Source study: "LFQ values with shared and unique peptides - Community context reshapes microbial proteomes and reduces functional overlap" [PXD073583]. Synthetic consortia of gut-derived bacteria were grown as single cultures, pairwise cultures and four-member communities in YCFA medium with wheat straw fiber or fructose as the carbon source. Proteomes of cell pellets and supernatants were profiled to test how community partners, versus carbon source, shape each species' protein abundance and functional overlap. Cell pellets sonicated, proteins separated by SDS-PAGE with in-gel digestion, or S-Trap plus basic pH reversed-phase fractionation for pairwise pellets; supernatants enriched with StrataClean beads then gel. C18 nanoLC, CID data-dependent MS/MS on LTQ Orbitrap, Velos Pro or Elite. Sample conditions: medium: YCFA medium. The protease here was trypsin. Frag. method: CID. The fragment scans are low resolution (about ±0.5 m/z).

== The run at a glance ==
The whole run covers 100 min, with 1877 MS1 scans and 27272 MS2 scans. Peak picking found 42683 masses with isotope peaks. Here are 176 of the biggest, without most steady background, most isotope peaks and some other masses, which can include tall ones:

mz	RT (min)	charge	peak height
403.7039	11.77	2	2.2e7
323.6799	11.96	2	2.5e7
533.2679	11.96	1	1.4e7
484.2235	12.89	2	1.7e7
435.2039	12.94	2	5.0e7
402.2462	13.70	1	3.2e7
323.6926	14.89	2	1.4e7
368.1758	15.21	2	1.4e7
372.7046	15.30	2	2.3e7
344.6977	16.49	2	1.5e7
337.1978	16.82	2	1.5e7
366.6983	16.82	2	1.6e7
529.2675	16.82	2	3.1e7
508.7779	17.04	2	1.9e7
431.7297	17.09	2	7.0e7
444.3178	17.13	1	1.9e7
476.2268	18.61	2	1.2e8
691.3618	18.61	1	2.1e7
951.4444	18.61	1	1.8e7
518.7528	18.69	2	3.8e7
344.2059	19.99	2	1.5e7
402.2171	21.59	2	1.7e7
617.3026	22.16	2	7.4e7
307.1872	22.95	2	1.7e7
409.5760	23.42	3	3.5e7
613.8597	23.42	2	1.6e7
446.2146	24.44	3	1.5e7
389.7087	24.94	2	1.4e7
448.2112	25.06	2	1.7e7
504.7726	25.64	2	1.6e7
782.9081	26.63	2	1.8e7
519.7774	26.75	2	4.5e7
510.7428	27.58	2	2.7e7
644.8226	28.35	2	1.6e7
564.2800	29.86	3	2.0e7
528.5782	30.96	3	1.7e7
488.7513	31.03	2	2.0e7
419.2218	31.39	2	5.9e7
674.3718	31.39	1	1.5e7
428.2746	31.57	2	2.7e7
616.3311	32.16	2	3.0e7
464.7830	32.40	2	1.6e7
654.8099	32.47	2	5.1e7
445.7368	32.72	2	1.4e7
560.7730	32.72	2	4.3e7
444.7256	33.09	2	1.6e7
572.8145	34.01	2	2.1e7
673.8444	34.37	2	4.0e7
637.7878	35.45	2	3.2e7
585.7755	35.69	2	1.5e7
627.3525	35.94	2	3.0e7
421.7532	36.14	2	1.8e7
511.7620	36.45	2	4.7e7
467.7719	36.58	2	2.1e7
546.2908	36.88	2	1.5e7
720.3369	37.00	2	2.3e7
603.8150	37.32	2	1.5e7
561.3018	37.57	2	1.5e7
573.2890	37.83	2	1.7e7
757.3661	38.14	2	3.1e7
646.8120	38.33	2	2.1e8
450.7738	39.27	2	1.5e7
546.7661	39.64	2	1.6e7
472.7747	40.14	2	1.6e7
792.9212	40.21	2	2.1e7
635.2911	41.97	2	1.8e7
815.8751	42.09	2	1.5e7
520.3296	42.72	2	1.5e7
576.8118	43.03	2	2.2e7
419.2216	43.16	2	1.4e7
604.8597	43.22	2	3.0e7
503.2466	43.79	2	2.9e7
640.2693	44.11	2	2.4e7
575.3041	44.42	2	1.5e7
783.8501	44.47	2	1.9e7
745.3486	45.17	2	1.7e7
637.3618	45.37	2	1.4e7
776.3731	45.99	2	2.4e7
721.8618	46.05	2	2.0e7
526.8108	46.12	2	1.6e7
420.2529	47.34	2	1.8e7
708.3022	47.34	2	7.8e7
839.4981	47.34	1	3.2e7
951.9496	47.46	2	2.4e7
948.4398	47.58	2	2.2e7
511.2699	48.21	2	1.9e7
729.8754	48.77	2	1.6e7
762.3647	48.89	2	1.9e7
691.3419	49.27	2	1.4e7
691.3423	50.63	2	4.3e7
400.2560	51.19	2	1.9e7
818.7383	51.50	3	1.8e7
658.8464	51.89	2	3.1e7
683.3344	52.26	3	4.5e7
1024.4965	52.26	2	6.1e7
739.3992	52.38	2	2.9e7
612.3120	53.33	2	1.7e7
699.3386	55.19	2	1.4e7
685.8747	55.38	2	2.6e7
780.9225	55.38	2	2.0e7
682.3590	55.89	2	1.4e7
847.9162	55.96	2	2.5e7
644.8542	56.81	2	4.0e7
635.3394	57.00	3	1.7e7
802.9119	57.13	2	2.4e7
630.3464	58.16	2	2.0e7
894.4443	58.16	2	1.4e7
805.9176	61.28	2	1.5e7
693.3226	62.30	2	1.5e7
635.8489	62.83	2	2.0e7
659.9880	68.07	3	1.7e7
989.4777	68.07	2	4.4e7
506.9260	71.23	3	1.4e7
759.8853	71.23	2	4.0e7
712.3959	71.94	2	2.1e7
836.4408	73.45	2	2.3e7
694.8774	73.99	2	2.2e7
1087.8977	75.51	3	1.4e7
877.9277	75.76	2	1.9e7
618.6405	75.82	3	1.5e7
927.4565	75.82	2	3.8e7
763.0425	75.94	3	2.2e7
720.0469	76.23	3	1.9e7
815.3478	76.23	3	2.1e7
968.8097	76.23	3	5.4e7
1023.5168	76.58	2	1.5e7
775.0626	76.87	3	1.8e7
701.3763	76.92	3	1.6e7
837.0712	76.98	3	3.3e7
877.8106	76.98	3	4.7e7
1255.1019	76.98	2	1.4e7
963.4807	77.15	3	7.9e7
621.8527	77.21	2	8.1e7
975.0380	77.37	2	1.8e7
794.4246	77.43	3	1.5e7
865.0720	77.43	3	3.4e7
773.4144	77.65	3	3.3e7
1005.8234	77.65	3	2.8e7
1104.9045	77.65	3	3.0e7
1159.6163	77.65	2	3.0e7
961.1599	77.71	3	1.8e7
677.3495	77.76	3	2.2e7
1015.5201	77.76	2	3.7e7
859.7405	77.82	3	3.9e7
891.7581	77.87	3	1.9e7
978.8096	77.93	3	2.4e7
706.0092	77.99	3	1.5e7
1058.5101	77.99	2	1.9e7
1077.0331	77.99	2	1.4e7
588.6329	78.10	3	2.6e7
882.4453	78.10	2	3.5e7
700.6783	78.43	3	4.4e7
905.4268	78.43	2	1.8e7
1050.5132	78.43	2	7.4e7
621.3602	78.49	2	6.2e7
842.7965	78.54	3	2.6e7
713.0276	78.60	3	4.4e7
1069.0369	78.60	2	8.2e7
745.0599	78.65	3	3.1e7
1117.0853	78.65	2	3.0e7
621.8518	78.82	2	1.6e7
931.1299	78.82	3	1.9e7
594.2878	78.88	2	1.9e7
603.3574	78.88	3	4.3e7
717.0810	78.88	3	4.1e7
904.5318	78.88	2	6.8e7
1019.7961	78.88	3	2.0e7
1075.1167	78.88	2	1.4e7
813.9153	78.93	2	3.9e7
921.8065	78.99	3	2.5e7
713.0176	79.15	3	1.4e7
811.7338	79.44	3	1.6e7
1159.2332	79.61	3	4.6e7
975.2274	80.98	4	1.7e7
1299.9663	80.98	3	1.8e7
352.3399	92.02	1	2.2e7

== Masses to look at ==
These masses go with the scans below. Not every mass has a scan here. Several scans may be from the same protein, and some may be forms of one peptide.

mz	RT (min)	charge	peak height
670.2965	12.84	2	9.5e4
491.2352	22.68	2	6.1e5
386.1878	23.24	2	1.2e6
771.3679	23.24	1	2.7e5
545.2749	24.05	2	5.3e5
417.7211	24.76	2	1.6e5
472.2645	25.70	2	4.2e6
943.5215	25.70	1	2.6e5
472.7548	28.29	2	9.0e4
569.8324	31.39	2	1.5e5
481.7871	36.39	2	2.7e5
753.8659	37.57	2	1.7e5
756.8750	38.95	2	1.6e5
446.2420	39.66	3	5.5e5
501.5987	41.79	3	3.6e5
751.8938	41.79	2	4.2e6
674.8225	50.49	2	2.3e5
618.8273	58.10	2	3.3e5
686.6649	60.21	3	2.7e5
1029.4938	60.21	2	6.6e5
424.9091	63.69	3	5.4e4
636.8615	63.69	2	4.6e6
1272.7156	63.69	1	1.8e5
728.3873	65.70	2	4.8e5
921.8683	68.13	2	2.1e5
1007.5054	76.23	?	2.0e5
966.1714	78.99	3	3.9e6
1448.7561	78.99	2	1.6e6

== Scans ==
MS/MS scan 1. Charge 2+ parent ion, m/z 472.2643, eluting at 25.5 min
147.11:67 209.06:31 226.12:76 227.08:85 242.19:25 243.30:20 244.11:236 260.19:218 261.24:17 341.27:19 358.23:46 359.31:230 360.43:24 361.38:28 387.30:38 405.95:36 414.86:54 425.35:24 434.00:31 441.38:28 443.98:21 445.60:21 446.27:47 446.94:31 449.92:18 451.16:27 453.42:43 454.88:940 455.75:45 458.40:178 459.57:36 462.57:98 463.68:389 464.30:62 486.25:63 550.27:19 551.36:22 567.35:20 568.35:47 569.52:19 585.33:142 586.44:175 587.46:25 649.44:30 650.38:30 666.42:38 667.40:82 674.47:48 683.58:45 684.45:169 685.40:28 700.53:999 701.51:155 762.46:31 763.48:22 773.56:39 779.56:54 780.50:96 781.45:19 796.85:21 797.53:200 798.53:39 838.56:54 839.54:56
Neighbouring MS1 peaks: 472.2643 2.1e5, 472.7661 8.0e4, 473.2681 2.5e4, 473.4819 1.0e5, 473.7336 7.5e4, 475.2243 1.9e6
Peptide call: DQNQVVLK
Confidence in the match: 99%
Protein: Multifunctional fusion protein (secD, A0A1M6EX27, Butyrivibrio fibrisolvens)
Labelled peaks:
y6: 700.53
parent-18(2+): 463.68
b2: 244.11
y3: 359.31
y2: 260.19
b7: 797.53
y4: 458.40
y5: 586.44
b6: 684.45
y6 isotope: 701.51
b5: 585.33
b7-17: 780.50
b2-17: 227.08
b6-17: 667.40
b2-18: 226.12
y1: 147.11
b4: 486.25
b3: 358.23
b7 isotope: 798.53
b6-18: 666.42
y4 isotope: 459.57
b6 isotope: 685.40
y4-17: 441.38
y2-18: 242.19
y5 isotope: 587.46
y3 isotope: 360.43
b5-18: 567.35
b7-17 isotope: 781.45

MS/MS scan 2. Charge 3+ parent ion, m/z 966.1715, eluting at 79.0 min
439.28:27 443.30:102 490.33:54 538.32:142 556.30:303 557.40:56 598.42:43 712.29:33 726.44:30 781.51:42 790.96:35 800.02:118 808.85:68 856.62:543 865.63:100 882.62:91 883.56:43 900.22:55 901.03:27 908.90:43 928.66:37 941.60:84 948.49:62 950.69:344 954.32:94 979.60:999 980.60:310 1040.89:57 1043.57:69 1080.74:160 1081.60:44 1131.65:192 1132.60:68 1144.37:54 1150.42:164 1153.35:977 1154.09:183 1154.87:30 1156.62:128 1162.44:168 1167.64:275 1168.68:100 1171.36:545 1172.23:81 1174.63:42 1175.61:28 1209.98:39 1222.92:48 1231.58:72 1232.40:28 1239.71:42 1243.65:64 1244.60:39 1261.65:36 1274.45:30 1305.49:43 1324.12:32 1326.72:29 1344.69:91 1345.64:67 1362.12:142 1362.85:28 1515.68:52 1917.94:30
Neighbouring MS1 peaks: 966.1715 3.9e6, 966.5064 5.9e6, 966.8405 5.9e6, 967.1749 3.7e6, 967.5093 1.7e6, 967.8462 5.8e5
Peptide call: ITVEIPGATDEIFETLSTPGNLYFIR
Confidence in the match: 90%
Protein: Multifunctional fusion protein (secD, A0A1M6EX27, Butyrivibrio fibrisolvens)
Labelled peaks:
y8: 979.60
y21(2+): 1171.36
b16-18(2+): 856.62
y16(2+): 950.69
y8 isotope: 980.60
b5: 556.30
y10: 1167.64
y21-18(2+) or y21-17(2+): 1162.44
b22(2+): 1150.42
y9: 1080.74
b25(2+): 1362.12
b5-18: 538.32
b15-18(2+): 800.02
b4: 443.30
y10 isotope: 1168.68
b16(2+): 865.63
y7 or b9: 882.62
y16-18(2+): 941.60
b23(2+): 1231.58
b5 isotope: 557.40
b17-18(2+): 900.22
y8(2+): 490.33
b14: 1515.68
y9 isotope: 1081.60
b24(2+): 1305.49
y4: 598.42
b8: 781.51
b12: 1239.71
b18: 1917.94

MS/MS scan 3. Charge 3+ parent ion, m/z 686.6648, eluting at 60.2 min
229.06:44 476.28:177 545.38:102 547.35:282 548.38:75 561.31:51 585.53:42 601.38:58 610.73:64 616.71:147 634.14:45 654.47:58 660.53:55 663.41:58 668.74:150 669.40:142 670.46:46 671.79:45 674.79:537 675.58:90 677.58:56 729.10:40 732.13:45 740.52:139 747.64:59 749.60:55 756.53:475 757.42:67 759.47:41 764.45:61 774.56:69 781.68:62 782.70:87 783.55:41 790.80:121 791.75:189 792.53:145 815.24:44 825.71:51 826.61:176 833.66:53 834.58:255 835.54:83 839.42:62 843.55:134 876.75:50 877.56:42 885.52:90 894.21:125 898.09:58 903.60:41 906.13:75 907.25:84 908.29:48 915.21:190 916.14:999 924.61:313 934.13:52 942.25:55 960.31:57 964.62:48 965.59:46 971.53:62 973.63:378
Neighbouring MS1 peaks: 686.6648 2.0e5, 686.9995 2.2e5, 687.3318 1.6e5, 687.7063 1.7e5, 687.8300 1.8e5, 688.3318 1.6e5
Peptide call: ASITGMGSYESAENLASTIR
Confidence in the match: 99%
Protein: Multifunctional fusion protein (secD, A0A1M6EX27, Butyrivibrio fibrisolvens)
Labelled peaks:
b15(2+): 756.53
y5: 547.35
y16-18(2+): 834.58
b16(2+): 791.75
y4: 476.28
b17-18(2+): 826.61
y14-18(2+): 740.52
y16(2+): 843.55
y17(2+): 894.21
y5 isotope: 548.38
y7: 774.56
y6: 660.53
y14(2+): 749.60
b6: 561.31
y8: 903.60

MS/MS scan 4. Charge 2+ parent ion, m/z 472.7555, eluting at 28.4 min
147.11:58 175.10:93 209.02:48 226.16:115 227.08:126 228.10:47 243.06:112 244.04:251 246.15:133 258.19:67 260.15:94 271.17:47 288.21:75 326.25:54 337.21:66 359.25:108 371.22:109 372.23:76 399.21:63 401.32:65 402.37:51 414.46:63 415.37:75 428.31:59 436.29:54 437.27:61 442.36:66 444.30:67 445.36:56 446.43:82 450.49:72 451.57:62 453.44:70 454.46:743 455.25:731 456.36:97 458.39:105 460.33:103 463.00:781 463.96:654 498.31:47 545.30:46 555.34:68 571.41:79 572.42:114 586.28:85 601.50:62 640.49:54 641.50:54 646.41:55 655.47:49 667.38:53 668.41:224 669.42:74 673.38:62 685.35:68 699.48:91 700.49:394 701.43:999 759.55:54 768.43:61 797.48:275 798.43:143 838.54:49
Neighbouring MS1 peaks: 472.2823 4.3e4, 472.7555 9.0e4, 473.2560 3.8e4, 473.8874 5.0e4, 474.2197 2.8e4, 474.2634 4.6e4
Relative to scan 1, the neutral mass is about 0.98 Da heavier. Shared peaks include scan 1's b2, y1, y2, y3 and y4.
Peptide call: DQN(deam)QVVLK
Confidence in the match: 70%
Could also be: DQNQ(deam)VVLK, probability 25%
The fragments leave the site open.
Protein: Multifunctional fusion protein (secD, A0A1M6EX27, Butyrivibrio fibrisolvens)
Labelled peaks under the best match:
y6: 701.43
b2: 244.04
b7: 798.43
b2-17: 227.08
b2-18: 226.16
y3: 359.25
y4: 458.39
y2: 260.15
b5: 586.28
b6: 685.35
y1: 147.11
b6-18: 667.38

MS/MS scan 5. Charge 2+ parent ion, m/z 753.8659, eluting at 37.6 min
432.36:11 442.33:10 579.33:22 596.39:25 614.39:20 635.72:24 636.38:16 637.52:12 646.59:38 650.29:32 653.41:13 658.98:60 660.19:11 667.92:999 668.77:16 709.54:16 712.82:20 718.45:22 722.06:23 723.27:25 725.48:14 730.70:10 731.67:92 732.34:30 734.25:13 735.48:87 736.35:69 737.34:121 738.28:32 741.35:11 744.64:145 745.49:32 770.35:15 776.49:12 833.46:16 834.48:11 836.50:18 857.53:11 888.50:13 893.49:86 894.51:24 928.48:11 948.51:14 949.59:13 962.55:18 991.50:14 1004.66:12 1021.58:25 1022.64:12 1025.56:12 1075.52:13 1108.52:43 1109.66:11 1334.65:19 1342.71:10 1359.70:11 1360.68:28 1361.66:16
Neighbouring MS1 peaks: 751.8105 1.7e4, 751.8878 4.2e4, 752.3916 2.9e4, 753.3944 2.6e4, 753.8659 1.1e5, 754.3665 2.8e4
Peptide call: ATPESQGVSAM(ox)WVK
Confidence in the match: 99%
Protein: CubicO group peptidase, beta-lactamase class C family (SAMN02745229_01042, A0A1M5WK31, Butyrivibrio fibrisolvens)
Labelled peaks:
y12(2+): 667.92
parent-18(2+): 744.64
y6: 737.34
y8: 893.49
y12-18(2+): 658.98
y10: 1108.52
y5: 650.29
y6 isotope: 738.28
b13: 1360.68
y9: 1021.58
b6-18: 596.39
y8 isotope: 894.51
y4: 579.33
y13(2+): 718.45
b6: 614.39
b13 isotope: 1361.66
y9 isotope: 1022.64
y10 isotope: 1109.66

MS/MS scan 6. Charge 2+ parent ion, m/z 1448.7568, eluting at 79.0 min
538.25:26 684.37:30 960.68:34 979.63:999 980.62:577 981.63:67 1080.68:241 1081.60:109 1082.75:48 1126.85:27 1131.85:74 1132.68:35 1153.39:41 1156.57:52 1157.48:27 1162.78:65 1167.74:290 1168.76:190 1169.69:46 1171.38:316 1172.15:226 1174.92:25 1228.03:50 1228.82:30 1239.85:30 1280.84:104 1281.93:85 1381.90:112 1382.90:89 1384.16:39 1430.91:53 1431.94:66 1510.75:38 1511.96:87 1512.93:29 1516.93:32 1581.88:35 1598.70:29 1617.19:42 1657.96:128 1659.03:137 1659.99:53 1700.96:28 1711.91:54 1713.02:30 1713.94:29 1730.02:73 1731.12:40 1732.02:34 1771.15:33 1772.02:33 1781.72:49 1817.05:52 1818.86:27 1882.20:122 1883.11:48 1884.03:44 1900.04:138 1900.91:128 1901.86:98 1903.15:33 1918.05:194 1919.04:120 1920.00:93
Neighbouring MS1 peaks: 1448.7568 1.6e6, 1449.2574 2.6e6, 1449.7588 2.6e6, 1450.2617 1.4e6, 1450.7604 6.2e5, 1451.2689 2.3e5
The same neutral mass as scan 2, at another charge and at about the same time. Shared peaks include scan 2's b12, b18, y8, y9, y10 and y21(2+).
Peptide call: ITVEIPGATDEIFETLSTPGNLYFIR
Confidence in the match: 90%
Protein: Multifunctional fusion protein (secD, A0A1M6EX27, Butyrivibrio fibrisolvens)
Labelled peaks:
y8: 979.63
y8 isotope: 980.62
y21(2+): 1171.38
y10: 1167.74
y9: 1080.68
b18: 1918.05
y10 isotope: 1168.76
y16: 1900.04
y14 isotope: 1659.03
y16 isotope: 1900.91
y14: 1657.96
b18 isotope: 1919.04
y12: 1381.90
y9 isotope: 1081.60
y11: 1280.84
y12 isotope: 1382.90
y11 isotope: 1281.93
b16: 1730.02
b16-18: 1711.91
b17: 1817.05
b16 isotope: 1731.12
y13: 1510.75
y15 isotope: 1772.02
y15: 1771.15
b12: 1239.85
b16-18 isotope: 1713.02

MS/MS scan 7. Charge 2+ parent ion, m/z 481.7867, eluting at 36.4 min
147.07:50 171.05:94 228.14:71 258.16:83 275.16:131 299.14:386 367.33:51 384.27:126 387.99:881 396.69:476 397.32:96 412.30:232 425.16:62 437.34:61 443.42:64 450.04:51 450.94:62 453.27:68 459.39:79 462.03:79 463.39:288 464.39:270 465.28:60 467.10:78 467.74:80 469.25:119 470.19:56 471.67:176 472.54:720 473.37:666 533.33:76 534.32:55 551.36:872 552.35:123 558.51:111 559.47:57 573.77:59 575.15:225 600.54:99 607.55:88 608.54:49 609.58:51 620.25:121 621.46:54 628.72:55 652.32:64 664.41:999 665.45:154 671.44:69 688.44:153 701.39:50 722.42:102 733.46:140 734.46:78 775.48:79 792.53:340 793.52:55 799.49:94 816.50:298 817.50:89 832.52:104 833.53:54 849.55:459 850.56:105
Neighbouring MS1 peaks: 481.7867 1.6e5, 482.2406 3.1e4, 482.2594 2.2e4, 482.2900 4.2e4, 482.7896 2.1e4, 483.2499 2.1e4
Peptide call: LGQLYLQK
Confidence in the match: 99%
Protein: CubicO group peptidase, beta-lactamase class C family (SAMN02745229_01042, A0A1M5WK31, Butyrivibrio fibrisolvens)
Labelled peaks:
y5: 664.41
y4: 551.36
parent-18(2+): 472.54
y6(2+): 396.69
y7: 849.55
b3: 299.14
y6: 792.53
b7: 816.50
b4: 412.30
y5 isotope: 665.45
b6: 688.44
y2: 275.16
a4: 384.27
y4 isotope: 552.35
y7 isotope: 850.56
y7-17: 832.52
b2: 171.05
b7-17: 799.49
b7 isotope: 817.50
y2-17: 258.16
y6-17: 775.48
y4-18: 533.33
b6-17: 671.44
y6 isotope: 793.52
y7-17 isotope: 833.53
y1: 147.07

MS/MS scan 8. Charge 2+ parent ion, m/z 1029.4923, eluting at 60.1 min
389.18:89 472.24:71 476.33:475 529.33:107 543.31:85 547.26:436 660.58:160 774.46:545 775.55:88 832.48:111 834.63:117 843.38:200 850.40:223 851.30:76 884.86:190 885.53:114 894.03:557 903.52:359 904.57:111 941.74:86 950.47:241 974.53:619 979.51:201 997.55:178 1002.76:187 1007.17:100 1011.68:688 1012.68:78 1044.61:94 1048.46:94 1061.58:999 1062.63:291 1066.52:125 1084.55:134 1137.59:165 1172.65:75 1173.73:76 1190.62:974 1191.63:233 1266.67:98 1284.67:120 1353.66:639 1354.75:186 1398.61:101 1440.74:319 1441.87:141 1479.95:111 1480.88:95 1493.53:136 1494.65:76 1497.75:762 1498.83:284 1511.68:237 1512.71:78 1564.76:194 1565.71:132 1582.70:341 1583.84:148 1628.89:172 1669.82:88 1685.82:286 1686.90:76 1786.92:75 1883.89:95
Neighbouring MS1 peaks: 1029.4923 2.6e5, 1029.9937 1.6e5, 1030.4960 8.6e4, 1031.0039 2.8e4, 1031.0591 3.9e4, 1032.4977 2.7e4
The same neutral mass as scan 3, in a different charge state and at about the same time. Recurring here: that scan's y4, y5, y6, y7, y8, y16(2+) and y17(2+).
Peptide call: ASITGMGSYESAENLASTIR
Confidence in the match: 99%
Protein: Multifunctional fusion protein (secD, A0A1M6EX27, Butyrivibrio fibrisolvens)
Labelled peaks:
y10: 1061.58
y11: 1190.62
y14: 1497.75
y12: 1353.66
y9: 974.53
y17(2+): 894.03
y7: 774.46
y4: 476.33
y5: 547.26
y8: 903.52
b16: 1582.70
y13: 1440.74
y10 isotope: 1062.63
y16: 1685.82
y14 isotope: 1498.83
y18(2+): 950.47
b15: 1511.68
y11 isotope: 1191.63
b9-18: 850.40
b10-18: 979.51
y16(2+): 843.38
b16-18: 1564.76
y12 isotope: 1354.75
b10: 997.55
y15: 1628.89
b12-18: 1137.59
y6: 660.58
b16 isotope: 1583.84
y13 isotope: 1441.87
b11: 1084.55
b11-18: 1066.52
b13: 1284.67
y16-18(2+): 834.63
y8-18: 885.53
y8 isotope: 904.57
y5-18: 529.33
b14: 1398.61
b19: 1883.89
y10-17: 1044.61
y3: 389.18
b17: 1669.82
y7 isotope: 775.55
b6-18: 543.31
b15 isotope: 1512.71
y11-17: 1173.73
y16 isotope: 1686.90
b9-18 isotope: 851.30
y11-18: 1172.65
y17: 1786.92

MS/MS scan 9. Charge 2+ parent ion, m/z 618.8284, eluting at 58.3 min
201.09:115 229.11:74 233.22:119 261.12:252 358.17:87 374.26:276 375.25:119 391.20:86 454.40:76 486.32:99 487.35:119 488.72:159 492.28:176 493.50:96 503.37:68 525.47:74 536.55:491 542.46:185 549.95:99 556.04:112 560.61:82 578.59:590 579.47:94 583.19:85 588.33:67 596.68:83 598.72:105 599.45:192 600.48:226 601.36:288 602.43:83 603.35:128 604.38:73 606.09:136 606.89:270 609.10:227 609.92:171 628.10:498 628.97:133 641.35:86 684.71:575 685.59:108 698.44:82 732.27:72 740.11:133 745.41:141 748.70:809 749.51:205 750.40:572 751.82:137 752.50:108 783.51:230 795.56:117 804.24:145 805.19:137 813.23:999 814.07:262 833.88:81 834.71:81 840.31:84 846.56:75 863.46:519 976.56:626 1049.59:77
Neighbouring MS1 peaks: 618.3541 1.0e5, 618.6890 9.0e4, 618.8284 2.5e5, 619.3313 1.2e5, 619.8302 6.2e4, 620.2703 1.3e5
Peptide call: IFLLEETSER
Confidence in the match: 75%
Protein: CubicO group peptidase, beta-lactamase class C family (SAMN02745229_01042, A0A1M5WK31, Butyrivibrio fibrisolvens), if the peptide is right
Labelled peaks:
y8: 976.56
y6: 750.40
y7: 863.46
b3: 374.26
b2: 261.12
y4: 492.28
b6: 745.41
y5-18: 603.35
a2: 233.22
b4: 487.35
y3: 391.20
b7: 846.56
y6-18: 732.27
a5: 588.33

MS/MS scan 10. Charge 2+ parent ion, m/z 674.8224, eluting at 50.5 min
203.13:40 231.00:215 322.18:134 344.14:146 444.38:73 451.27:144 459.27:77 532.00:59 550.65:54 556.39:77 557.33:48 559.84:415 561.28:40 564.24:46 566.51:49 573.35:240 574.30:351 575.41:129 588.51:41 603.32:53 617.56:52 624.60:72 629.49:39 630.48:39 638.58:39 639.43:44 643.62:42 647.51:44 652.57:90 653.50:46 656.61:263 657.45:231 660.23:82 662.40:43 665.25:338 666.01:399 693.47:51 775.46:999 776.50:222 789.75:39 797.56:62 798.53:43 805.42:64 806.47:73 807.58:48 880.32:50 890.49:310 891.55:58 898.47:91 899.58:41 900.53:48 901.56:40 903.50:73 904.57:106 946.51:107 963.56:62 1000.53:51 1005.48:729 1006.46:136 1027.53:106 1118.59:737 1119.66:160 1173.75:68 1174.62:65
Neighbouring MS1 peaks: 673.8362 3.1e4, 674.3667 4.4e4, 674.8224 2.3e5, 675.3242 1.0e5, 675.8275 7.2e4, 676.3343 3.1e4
Peptide call: TEIDDPNLEFR
Confidence in the match: 50%
Could also be: TELDDPNLEFR, probability 50%
Leucine and isoleucine cannot be told apart here.
Protein: Membrane associated serine protease, rhomboid family (SAMN02745229_01674, A0A1M5YSX2, Butyrivibrio fibrisolvens)
Labelled peaks under the best match:
y6: 775.46
y9: 1118.59
y8: 1005.48
y9(2+): 559.84
parent-18(2+): 666.01
b5: 574.30
y7: 890.49
y6 isotope: 776.50
b2: 231.00
y9 isotope: 1119.66
b3: 344.14
y3: 451.27
y8 isotope: 1006.46
y2: 322.18
b5 isotope: 575.41
b9: 1027.53
b8: 898.47
b5-18: 556.39
b4: 459.27
y7 isotope: 891.55
y4: 564.24
b8 isotope: 899.58
a2: 203.13

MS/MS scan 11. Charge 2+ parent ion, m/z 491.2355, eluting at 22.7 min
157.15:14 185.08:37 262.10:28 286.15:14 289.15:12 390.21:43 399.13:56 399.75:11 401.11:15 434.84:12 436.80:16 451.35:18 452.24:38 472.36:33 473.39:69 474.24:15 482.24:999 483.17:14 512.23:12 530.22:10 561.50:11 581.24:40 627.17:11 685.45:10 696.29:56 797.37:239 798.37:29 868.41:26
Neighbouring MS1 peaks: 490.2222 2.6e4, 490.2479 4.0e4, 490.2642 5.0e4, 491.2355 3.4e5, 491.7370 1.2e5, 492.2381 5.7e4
Peptide call: LATDEYNR
Confidence in the match: 99%
Protein: CubicO group peptidase, beta-lactamase class C family (SAMN02745229_01042, A0A1M5WK31, Butyrivibrio fibrisolvens)
Labelled peaks:
parent-18(2+): 482.24
y6: 797.37
y5: 696.29
y6(2+): 399.13
y6-18(2+): 390.21
y4: 581.24
y3: 452.24
b2: 185.08
y6 isotope: 798.37
y7: 868.41
y2: 289.15
b5-18: 512.23
b5: 530.22

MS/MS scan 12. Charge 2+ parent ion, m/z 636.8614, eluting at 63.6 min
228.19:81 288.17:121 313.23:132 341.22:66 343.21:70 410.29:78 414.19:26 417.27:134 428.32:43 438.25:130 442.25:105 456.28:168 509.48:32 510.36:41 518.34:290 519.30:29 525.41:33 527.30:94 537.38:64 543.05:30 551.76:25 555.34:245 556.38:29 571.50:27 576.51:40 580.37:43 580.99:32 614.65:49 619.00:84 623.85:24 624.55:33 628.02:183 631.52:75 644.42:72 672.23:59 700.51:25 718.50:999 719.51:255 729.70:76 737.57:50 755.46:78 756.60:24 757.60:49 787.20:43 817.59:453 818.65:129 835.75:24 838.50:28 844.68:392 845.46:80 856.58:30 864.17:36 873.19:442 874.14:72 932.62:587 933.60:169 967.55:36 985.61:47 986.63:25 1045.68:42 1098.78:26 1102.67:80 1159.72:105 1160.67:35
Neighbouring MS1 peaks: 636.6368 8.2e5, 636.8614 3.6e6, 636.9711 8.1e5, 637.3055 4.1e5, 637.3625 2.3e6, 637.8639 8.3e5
Peptide call: IGGLDVSLTELR
Confidence in the match: 99%
Protein: Multifunctional fusion protein (secD, A0A1M6EX27, Butyrivibrio fibrisolvens)
Labelled peaks:
y6: 718.50
y8: 932.62
y7: 817.59
y4: 518.34
y6 isotope: 719.51
b6: 555.34
parent-18(2+): 628.02
y8 isotope: 933.60
b5: 456.28
y3: 417.27
a4: 313.23
b5-18: 438.25
y7 isotope: 818.65
y2: 288.17
y11: 1159.72
b3: 228.19
y10: 1102.67
b8: 755.46
y5: 631.52
b4: 341.22
b6-18: 537.38
b8-18: 737.57
b10: 985.61
a5: 428.32
y11(2+): 580.37
y9: 1045.68
b10-18: 967.55
y11 isotope: 1160.67
b9: 856.58
y4 isotope: 519.30
b6 isotope: 556.38
b9-18: 838.50
b11: 1098.78
b10 isotope: 986.63
y6-18: 700.51
b8 isotope: 756.60

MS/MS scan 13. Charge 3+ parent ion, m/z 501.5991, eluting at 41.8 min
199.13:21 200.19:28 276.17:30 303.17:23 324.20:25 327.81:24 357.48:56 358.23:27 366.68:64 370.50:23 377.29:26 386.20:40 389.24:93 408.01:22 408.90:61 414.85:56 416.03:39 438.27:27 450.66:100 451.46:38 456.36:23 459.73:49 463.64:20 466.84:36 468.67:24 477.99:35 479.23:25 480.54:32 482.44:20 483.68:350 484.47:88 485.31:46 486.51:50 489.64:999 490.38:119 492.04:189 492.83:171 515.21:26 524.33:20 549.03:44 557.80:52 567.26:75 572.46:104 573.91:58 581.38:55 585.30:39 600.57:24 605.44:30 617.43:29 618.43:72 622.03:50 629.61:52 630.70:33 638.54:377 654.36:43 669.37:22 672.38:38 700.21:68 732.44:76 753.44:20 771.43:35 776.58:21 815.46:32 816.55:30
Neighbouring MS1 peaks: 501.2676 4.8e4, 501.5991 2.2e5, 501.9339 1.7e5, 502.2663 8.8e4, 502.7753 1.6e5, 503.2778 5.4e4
Peptide call: ELVNESVNQTLTR
Confidence in the match: 99%
Protein: Multifunctional fusion protein (secD, A0A1M6EX27, Butyrivibrio fibrisolvens)
Labelled peaks:
y4: 490.38
y10-18(2+): 572.46
y8-18(2+): 450.66
y3: 389.24
y6: 732.44
y5: 618.43
b5: 585.30
b6: 672.38
b7: 771.43
y2: 276.17
b4: 456.36

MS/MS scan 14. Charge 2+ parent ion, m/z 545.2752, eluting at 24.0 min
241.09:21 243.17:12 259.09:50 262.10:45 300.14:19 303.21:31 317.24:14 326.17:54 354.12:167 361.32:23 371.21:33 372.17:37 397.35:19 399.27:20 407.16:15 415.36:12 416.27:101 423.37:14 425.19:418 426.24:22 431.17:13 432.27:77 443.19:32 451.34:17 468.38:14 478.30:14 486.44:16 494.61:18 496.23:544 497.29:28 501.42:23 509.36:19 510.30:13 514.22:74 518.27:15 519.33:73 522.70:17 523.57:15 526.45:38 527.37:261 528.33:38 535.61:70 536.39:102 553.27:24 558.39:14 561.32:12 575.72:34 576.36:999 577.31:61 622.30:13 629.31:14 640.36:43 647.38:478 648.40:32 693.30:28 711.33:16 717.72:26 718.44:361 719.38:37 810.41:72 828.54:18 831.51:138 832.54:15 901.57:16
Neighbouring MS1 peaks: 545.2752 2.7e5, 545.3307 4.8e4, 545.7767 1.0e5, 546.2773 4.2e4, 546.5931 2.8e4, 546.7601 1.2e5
Peptide call: EEIAAGSAVDK
Confidence in the match: 99%
Protein: Multifunctional fusion protein (secD, A0A1M6EX27, Butyrivibrio fibrisolvens)
Labelled peaks:
y6: 576.36
b5-18: 496.23
y7: 647.38
b4-18: 425.19
y8: 718.44
b3-18: 354.12
y9: 831.51
parent-18(2+): 536.39
y9(2+): 416.27
y4: 432.27
b5: 514.22
y5: 519.33
b9-18: 810.41
y6 isotope: 577.31
b2: 259.09
y2: 262.10
b7-18: 640.36
y8 isotope: 719.38
b3: 372.17
y7 isotope: 648.40
b4: 443.19
b5-18 isotope: 497.29
b6-18: 553.27
y3: 361.32
b2-18: 241.09
y9 isotope: 832.54

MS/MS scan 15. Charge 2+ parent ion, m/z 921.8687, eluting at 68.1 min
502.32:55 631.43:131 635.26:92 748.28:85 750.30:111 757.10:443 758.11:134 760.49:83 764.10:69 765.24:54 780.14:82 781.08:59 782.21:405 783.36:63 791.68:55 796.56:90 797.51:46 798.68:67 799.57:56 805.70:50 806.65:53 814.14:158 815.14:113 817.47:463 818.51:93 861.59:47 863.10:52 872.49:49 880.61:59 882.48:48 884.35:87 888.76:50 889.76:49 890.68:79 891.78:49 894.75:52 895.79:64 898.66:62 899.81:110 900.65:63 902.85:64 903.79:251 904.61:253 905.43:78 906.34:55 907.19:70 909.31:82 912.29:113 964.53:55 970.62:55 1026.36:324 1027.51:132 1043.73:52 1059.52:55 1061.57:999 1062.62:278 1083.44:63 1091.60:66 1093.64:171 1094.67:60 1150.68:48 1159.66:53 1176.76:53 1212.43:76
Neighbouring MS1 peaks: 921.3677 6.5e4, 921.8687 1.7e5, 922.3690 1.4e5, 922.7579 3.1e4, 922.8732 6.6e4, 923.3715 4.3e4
Peptide call: not identified

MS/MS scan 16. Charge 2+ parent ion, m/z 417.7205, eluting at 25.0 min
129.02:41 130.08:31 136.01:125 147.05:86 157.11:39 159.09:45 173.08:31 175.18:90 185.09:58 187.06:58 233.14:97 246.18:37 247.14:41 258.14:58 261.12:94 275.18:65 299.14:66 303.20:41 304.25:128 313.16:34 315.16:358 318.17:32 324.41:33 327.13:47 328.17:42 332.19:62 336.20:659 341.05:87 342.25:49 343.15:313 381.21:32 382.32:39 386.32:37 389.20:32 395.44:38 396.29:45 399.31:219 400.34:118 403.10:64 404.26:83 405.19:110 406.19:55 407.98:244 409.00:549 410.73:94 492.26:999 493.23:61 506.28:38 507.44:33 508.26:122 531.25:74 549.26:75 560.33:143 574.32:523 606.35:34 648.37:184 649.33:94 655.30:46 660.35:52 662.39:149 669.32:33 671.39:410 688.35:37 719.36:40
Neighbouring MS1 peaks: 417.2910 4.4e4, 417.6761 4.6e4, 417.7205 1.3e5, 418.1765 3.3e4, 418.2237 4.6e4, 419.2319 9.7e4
Peptide call: none found

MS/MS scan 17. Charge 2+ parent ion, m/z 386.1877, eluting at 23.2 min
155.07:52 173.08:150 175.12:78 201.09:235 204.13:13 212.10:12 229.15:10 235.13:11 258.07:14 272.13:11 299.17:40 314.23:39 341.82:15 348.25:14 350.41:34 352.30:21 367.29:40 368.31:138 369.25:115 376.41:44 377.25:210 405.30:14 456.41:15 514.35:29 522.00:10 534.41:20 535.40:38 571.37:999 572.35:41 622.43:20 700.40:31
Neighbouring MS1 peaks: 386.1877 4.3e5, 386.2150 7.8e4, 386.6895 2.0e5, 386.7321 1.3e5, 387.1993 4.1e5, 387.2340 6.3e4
Peptide call: AEGFYGK
Confidence in the match: 99%
Protein: Multifunctional fusion protein (secD, A0A1M6EX27, Butyrivibrio fibrisolvens)
Labelled peaks:
y5: 571.37
b2: 201.09
a2: 173.08
y5 isotope: 572.35
y3: 367.29
y6: 700.40
y4: 514.35

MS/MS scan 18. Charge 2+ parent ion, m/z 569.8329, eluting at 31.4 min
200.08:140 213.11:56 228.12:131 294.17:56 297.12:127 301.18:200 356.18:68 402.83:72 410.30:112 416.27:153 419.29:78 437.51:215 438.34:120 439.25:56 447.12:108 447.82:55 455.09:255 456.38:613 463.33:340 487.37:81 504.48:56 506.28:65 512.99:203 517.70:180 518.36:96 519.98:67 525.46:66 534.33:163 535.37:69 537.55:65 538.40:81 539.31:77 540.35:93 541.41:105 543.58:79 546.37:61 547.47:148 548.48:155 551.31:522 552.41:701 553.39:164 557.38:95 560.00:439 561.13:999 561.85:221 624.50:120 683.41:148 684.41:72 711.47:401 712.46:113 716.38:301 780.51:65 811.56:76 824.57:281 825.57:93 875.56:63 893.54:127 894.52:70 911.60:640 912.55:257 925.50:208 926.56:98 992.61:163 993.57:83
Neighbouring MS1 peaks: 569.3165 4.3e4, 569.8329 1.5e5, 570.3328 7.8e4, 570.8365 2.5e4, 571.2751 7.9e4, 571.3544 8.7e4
Peptide call: NLSISHQIVK
Confidence in the match: 99%
Protein: Multifunctional fusion protein (secD, A0A1M6EX27, Butyrivibrio fibrisolvens)
Labelled peaks:
parent-18(2+): 561.13
y8: 911.60
y8(2+): 456.38
y6: 711.47
y7: 824.57
y8 isotope: 912.55
y9(2+): 512.99
b9: 992.61
a2: 200.08
b2: 228.12
b3-18: 297.12
b8: 893.54
y5: 624.50
y6 isotope: 712.46
b4-18: 410.30
y7 isotope: 825.57
b9 isotope: 993.57
y4: 487.37
y6(2+): 356.18
b7: 780.51
b8-18: 875.56

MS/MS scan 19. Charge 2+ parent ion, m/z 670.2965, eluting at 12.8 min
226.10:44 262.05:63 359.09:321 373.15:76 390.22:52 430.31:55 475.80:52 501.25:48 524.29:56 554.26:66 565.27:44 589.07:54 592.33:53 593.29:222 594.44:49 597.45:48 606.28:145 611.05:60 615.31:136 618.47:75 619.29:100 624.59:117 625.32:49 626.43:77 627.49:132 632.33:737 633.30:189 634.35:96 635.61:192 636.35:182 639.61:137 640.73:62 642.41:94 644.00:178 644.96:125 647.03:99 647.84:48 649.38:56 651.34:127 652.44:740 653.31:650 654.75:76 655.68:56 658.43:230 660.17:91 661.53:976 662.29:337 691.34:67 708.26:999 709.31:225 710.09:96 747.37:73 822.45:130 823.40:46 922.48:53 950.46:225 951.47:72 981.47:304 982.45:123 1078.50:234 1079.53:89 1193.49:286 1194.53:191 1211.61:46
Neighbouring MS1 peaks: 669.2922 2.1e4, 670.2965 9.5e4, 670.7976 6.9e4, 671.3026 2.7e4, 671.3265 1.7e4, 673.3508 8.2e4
Peptide call: RSDAYDNQQDK
Confidence in the match: 99%
Protein: CubicO group peptidase, beta-lactamase class C family (SAMN02745229_01042, A0A1M5WK31, Butyrivibrio fibrisolvens)
Labelled peaks:
b6: 708.26
parent-18(2+): 661.53
y5: 632.33
b3: 359.09
y8: 981.47
b10: 1193.49
b9: 1078.50
b6 isotope: 709.31
b8: 950.46
b5: 593.29
b10 isotope: 1194.53
y5 isotope: 633.30
y5-17: 615.31
b7: 822.45
y8 isotope: 982.45
b9 isotope: 1079.53
y3-17: 373.15
y6: 747.37
b8 isotope: 951.47
b6-17: 691.34
y2: 262.05
b4: 430.31
y10(2+): 592.33
a8: 922.48
y3: 390.22
b5 isotope: 594.44
y4-17: 501.25
b7 isotope: 823.40
b2-18: 226.10
a5: 565.27

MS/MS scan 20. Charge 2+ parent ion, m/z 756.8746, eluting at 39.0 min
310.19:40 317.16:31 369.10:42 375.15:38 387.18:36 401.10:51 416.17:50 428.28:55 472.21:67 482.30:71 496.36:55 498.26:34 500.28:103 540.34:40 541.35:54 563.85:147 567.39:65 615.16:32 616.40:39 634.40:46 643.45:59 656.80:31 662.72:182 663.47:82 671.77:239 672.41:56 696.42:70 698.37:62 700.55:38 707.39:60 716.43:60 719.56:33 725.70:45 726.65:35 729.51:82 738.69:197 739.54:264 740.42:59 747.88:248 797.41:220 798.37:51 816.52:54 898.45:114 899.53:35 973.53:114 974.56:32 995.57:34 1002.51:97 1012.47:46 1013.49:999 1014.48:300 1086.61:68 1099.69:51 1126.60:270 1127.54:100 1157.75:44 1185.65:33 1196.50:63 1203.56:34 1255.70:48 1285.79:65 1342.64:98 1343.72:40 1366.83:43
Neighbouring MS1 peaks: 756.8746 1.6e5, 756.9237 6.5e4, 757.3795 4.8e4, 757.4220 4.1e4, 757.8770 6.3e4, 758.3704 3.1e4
Peptide call: VASELN(deam)TTEASVYK
Confidence in the match: 99%
Protein: Multifunctional fusion protein (secD, A0A1M6EX27, Butyrivibrio fibrisolvens)
Labelled peaks:
y9: 1013.49
y9 isotope: 1014.48
y10: 1126.60
parent-18(2+): 747.88
y12(2+): 671.77
y7: 797.41
y10(2+): 563.85
y8: 898.45
b5: 500.28
y10 isotope: 1127.54
y12: 1342.64
b5-18: 482.30
y6: 696.42
b11-18: 1086.61
a5: 472.21
y5: 567.39
b7-18: 698.37
y13(2+): 707.39
b7: 716.43
y4: 496.36
y7 isotope: 798.37
y11: 1255.70
b4-18: 369.10
y12 isotope: 1343.72
y2: 310.19
b4: 387.18
y8 isotope: 899.53
b12: 1203.56
y9-18: 995.57
b12-18: 1185.65

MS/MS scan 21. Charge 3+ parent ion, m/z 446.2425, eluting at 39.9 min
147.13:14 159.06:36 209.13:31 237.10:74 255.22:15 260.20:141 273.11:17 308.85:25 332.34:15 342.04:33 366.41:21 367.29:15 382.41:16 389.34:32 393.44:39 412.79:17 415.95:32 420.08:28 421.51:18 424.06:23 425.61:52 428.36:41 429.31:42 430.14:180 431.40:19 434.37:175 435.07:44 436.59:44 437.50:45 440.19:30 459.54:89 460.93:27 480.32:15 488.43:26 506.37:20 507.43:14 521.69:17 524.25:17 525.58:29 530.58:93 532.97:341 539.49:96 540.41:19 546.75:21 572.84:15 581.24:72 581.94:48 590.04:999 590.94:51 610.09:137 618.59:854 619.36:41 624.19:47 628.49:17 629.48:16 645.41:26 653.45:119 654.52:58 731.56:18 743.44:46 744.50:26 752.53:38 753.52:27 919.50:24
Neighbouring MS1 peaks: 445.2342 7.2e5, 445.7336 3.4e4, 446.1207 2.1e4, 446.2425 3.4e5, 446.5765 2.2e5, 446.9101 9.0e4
Peptide call: unassigned

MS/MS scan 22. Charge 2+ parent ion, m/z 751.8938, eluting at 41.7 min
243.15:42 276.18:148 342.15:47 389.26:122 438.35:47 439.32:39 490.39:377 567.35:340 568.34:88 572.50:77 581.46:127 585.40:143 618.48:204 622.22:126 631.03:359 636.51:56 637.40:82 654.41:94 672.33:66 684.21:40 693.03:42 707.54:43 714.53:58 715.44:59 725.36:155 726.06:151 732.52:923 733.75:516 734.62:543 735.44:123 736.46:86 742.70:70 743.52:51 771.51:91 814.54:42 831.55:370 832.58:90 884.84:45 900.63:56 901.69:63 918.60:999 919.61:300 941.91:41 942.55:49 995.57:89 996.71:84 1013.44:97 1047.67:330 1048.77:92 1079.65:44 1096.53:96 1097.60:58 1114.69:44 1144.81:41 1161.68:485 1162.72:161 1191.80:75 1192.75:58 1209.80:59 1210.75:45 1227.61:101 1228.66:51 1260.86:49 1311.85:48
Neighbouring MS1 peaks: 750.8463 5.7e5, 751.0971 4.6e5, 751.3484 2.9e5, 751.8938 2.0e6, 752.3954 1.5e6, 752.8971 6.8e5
Same neutral mass as scan 13, in a different charge state and at about the same time. Recurring here: that scan's b5, b6, b7, y2, y3, y4, y5 and y6.
Peptide call: ELVNESVNQTLTR
Confidence in the match: 99%
Protein: Multifunctional fusion protein (secD, A0A1M6EX27, Butyrivibrio fibrisolvens)
Labelled peaks:
y8: 918.60
y6: 732.52
y10: 1161.68
y4: 490.39
y7: 831.55
y11(2+): 631.03
b5-18: 567.35
y9: 1047.67
y8 isotope: 919.61
y5: 618.48
y10 isotope: 1162.72
y2: 276.18
b5: 585.40
y10(2+): 581.46
y3: 389.26
b11: 1227.61
b9: 1013.44
b10-18: 1096.53
b6-18: 654.41
y9 isotope: 1048.77
b7: 771.51
y7 isotope: 832.58
b9-18: 995.57
b6: 672.33
y6-17: 715.44
b11-18: 1209.80
y6-18: 714.53
y8-18: 900.63
b11 isotope: 1228.66
y11: 1260.86
b12-17: 1311.85
b4-18: 438.35
b3: 342.15
b10: 1114.69
y7-17: 814.54
b2: 243.15

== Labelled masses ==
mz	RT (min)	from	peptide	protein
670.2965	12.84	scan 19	RSDAYDNQQDK	CubicO group peptidase, beta-lactamase class C family (A0A1M5WK31)
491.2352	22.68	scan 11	LATDEYNR	CubicO group peptidase, beta-lactamase class C family (A0A1M5WK31)
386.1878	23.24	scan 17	AEGFYGK	secD
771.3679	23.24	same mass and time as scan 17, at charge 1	AEGFYGK	secD
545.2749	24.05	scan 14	EEIAAGSAVDK	secD
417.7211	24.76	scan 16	no label	-
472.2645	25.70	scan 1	DQNQVVLK	secD
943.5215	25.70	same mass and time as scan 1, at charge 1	DQNQVVLK	secD
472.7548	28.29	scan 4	DQN(deam)QVVLK (site uncertain)	secD
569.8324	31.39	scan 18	NLSISHQIVK	secD
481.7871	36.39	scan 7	LGQLYLQK	CubicO group peptidase, beta-lactamase class C family (A0A1M5WK31)
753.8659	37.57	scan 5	ATPESQGVSAM(ox)WVK	CubicO group peptidase, beta-lactamase class C family (A0A1M5WK31)
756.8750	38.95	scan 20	VASELN(deam)TTEASVYK	secD
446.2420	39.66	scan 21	no label	-
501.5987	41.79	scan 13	ELVNESVNQTLTR	secD
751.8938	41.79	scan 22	ELVNESVNQTLTR	secD
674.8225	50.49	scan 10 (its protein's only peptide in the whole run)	TEIDDPNLEFR (I or L uncertain)	Membrane associated serine protease, rhomboid family (A0A1M5YSX2) (rests on one peptide)
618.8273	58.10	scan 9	IFLLEETSER (uncertain)	CubicO group peptidase, beta-lactamase class C family (A0A1M5WK31), if the peptide is right
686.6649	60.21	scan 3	ASITGMGSYESAENLASTIR	secD
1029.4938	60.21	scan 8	ASITGMGSYESAENLASTIR	secD
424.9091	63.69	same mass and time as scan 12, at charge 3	IGGLDVSLTELR	secD
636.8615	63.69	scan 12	IGGLDVSLTELR	secD
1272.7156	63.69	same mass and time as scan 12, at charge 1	IGGLDVSLTELR	secD
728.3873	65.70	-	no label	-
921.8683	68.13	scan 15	no label	-
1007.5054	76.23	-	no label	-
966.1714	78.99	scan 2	ITVEIPGATDEIFETLSTPGNLYFIR	secD
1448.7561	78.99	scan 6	ITVEIPGATDEIFETLSTPGNLYFIR	secD

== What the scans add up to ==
- Scans 1, 2, 3, 4, 6, 8, 12, 13, 14, 17, 18, 20 and 22: 9 peptides of Multifunctional fusion protein (secD, A0A1M6EX27, Butyrivibrio fibrisolvens). These scans cover residues 79-92, 98-123, 236-267, 359-369, 440-446, 536-553 and 686-698 of its 758 residues.
- Scans 5, 7, 11 and 19: 4 peptides of CubicO group peptidase, beta-lactamase class C family (SAMN02745229_01042, A0A1M5WK31, Butyrivibrio fibrisolvens). These scans cover residues 50-63, 258-265, 399-409 and 500-507 of its 625 residues. Scan 9 may belong here too.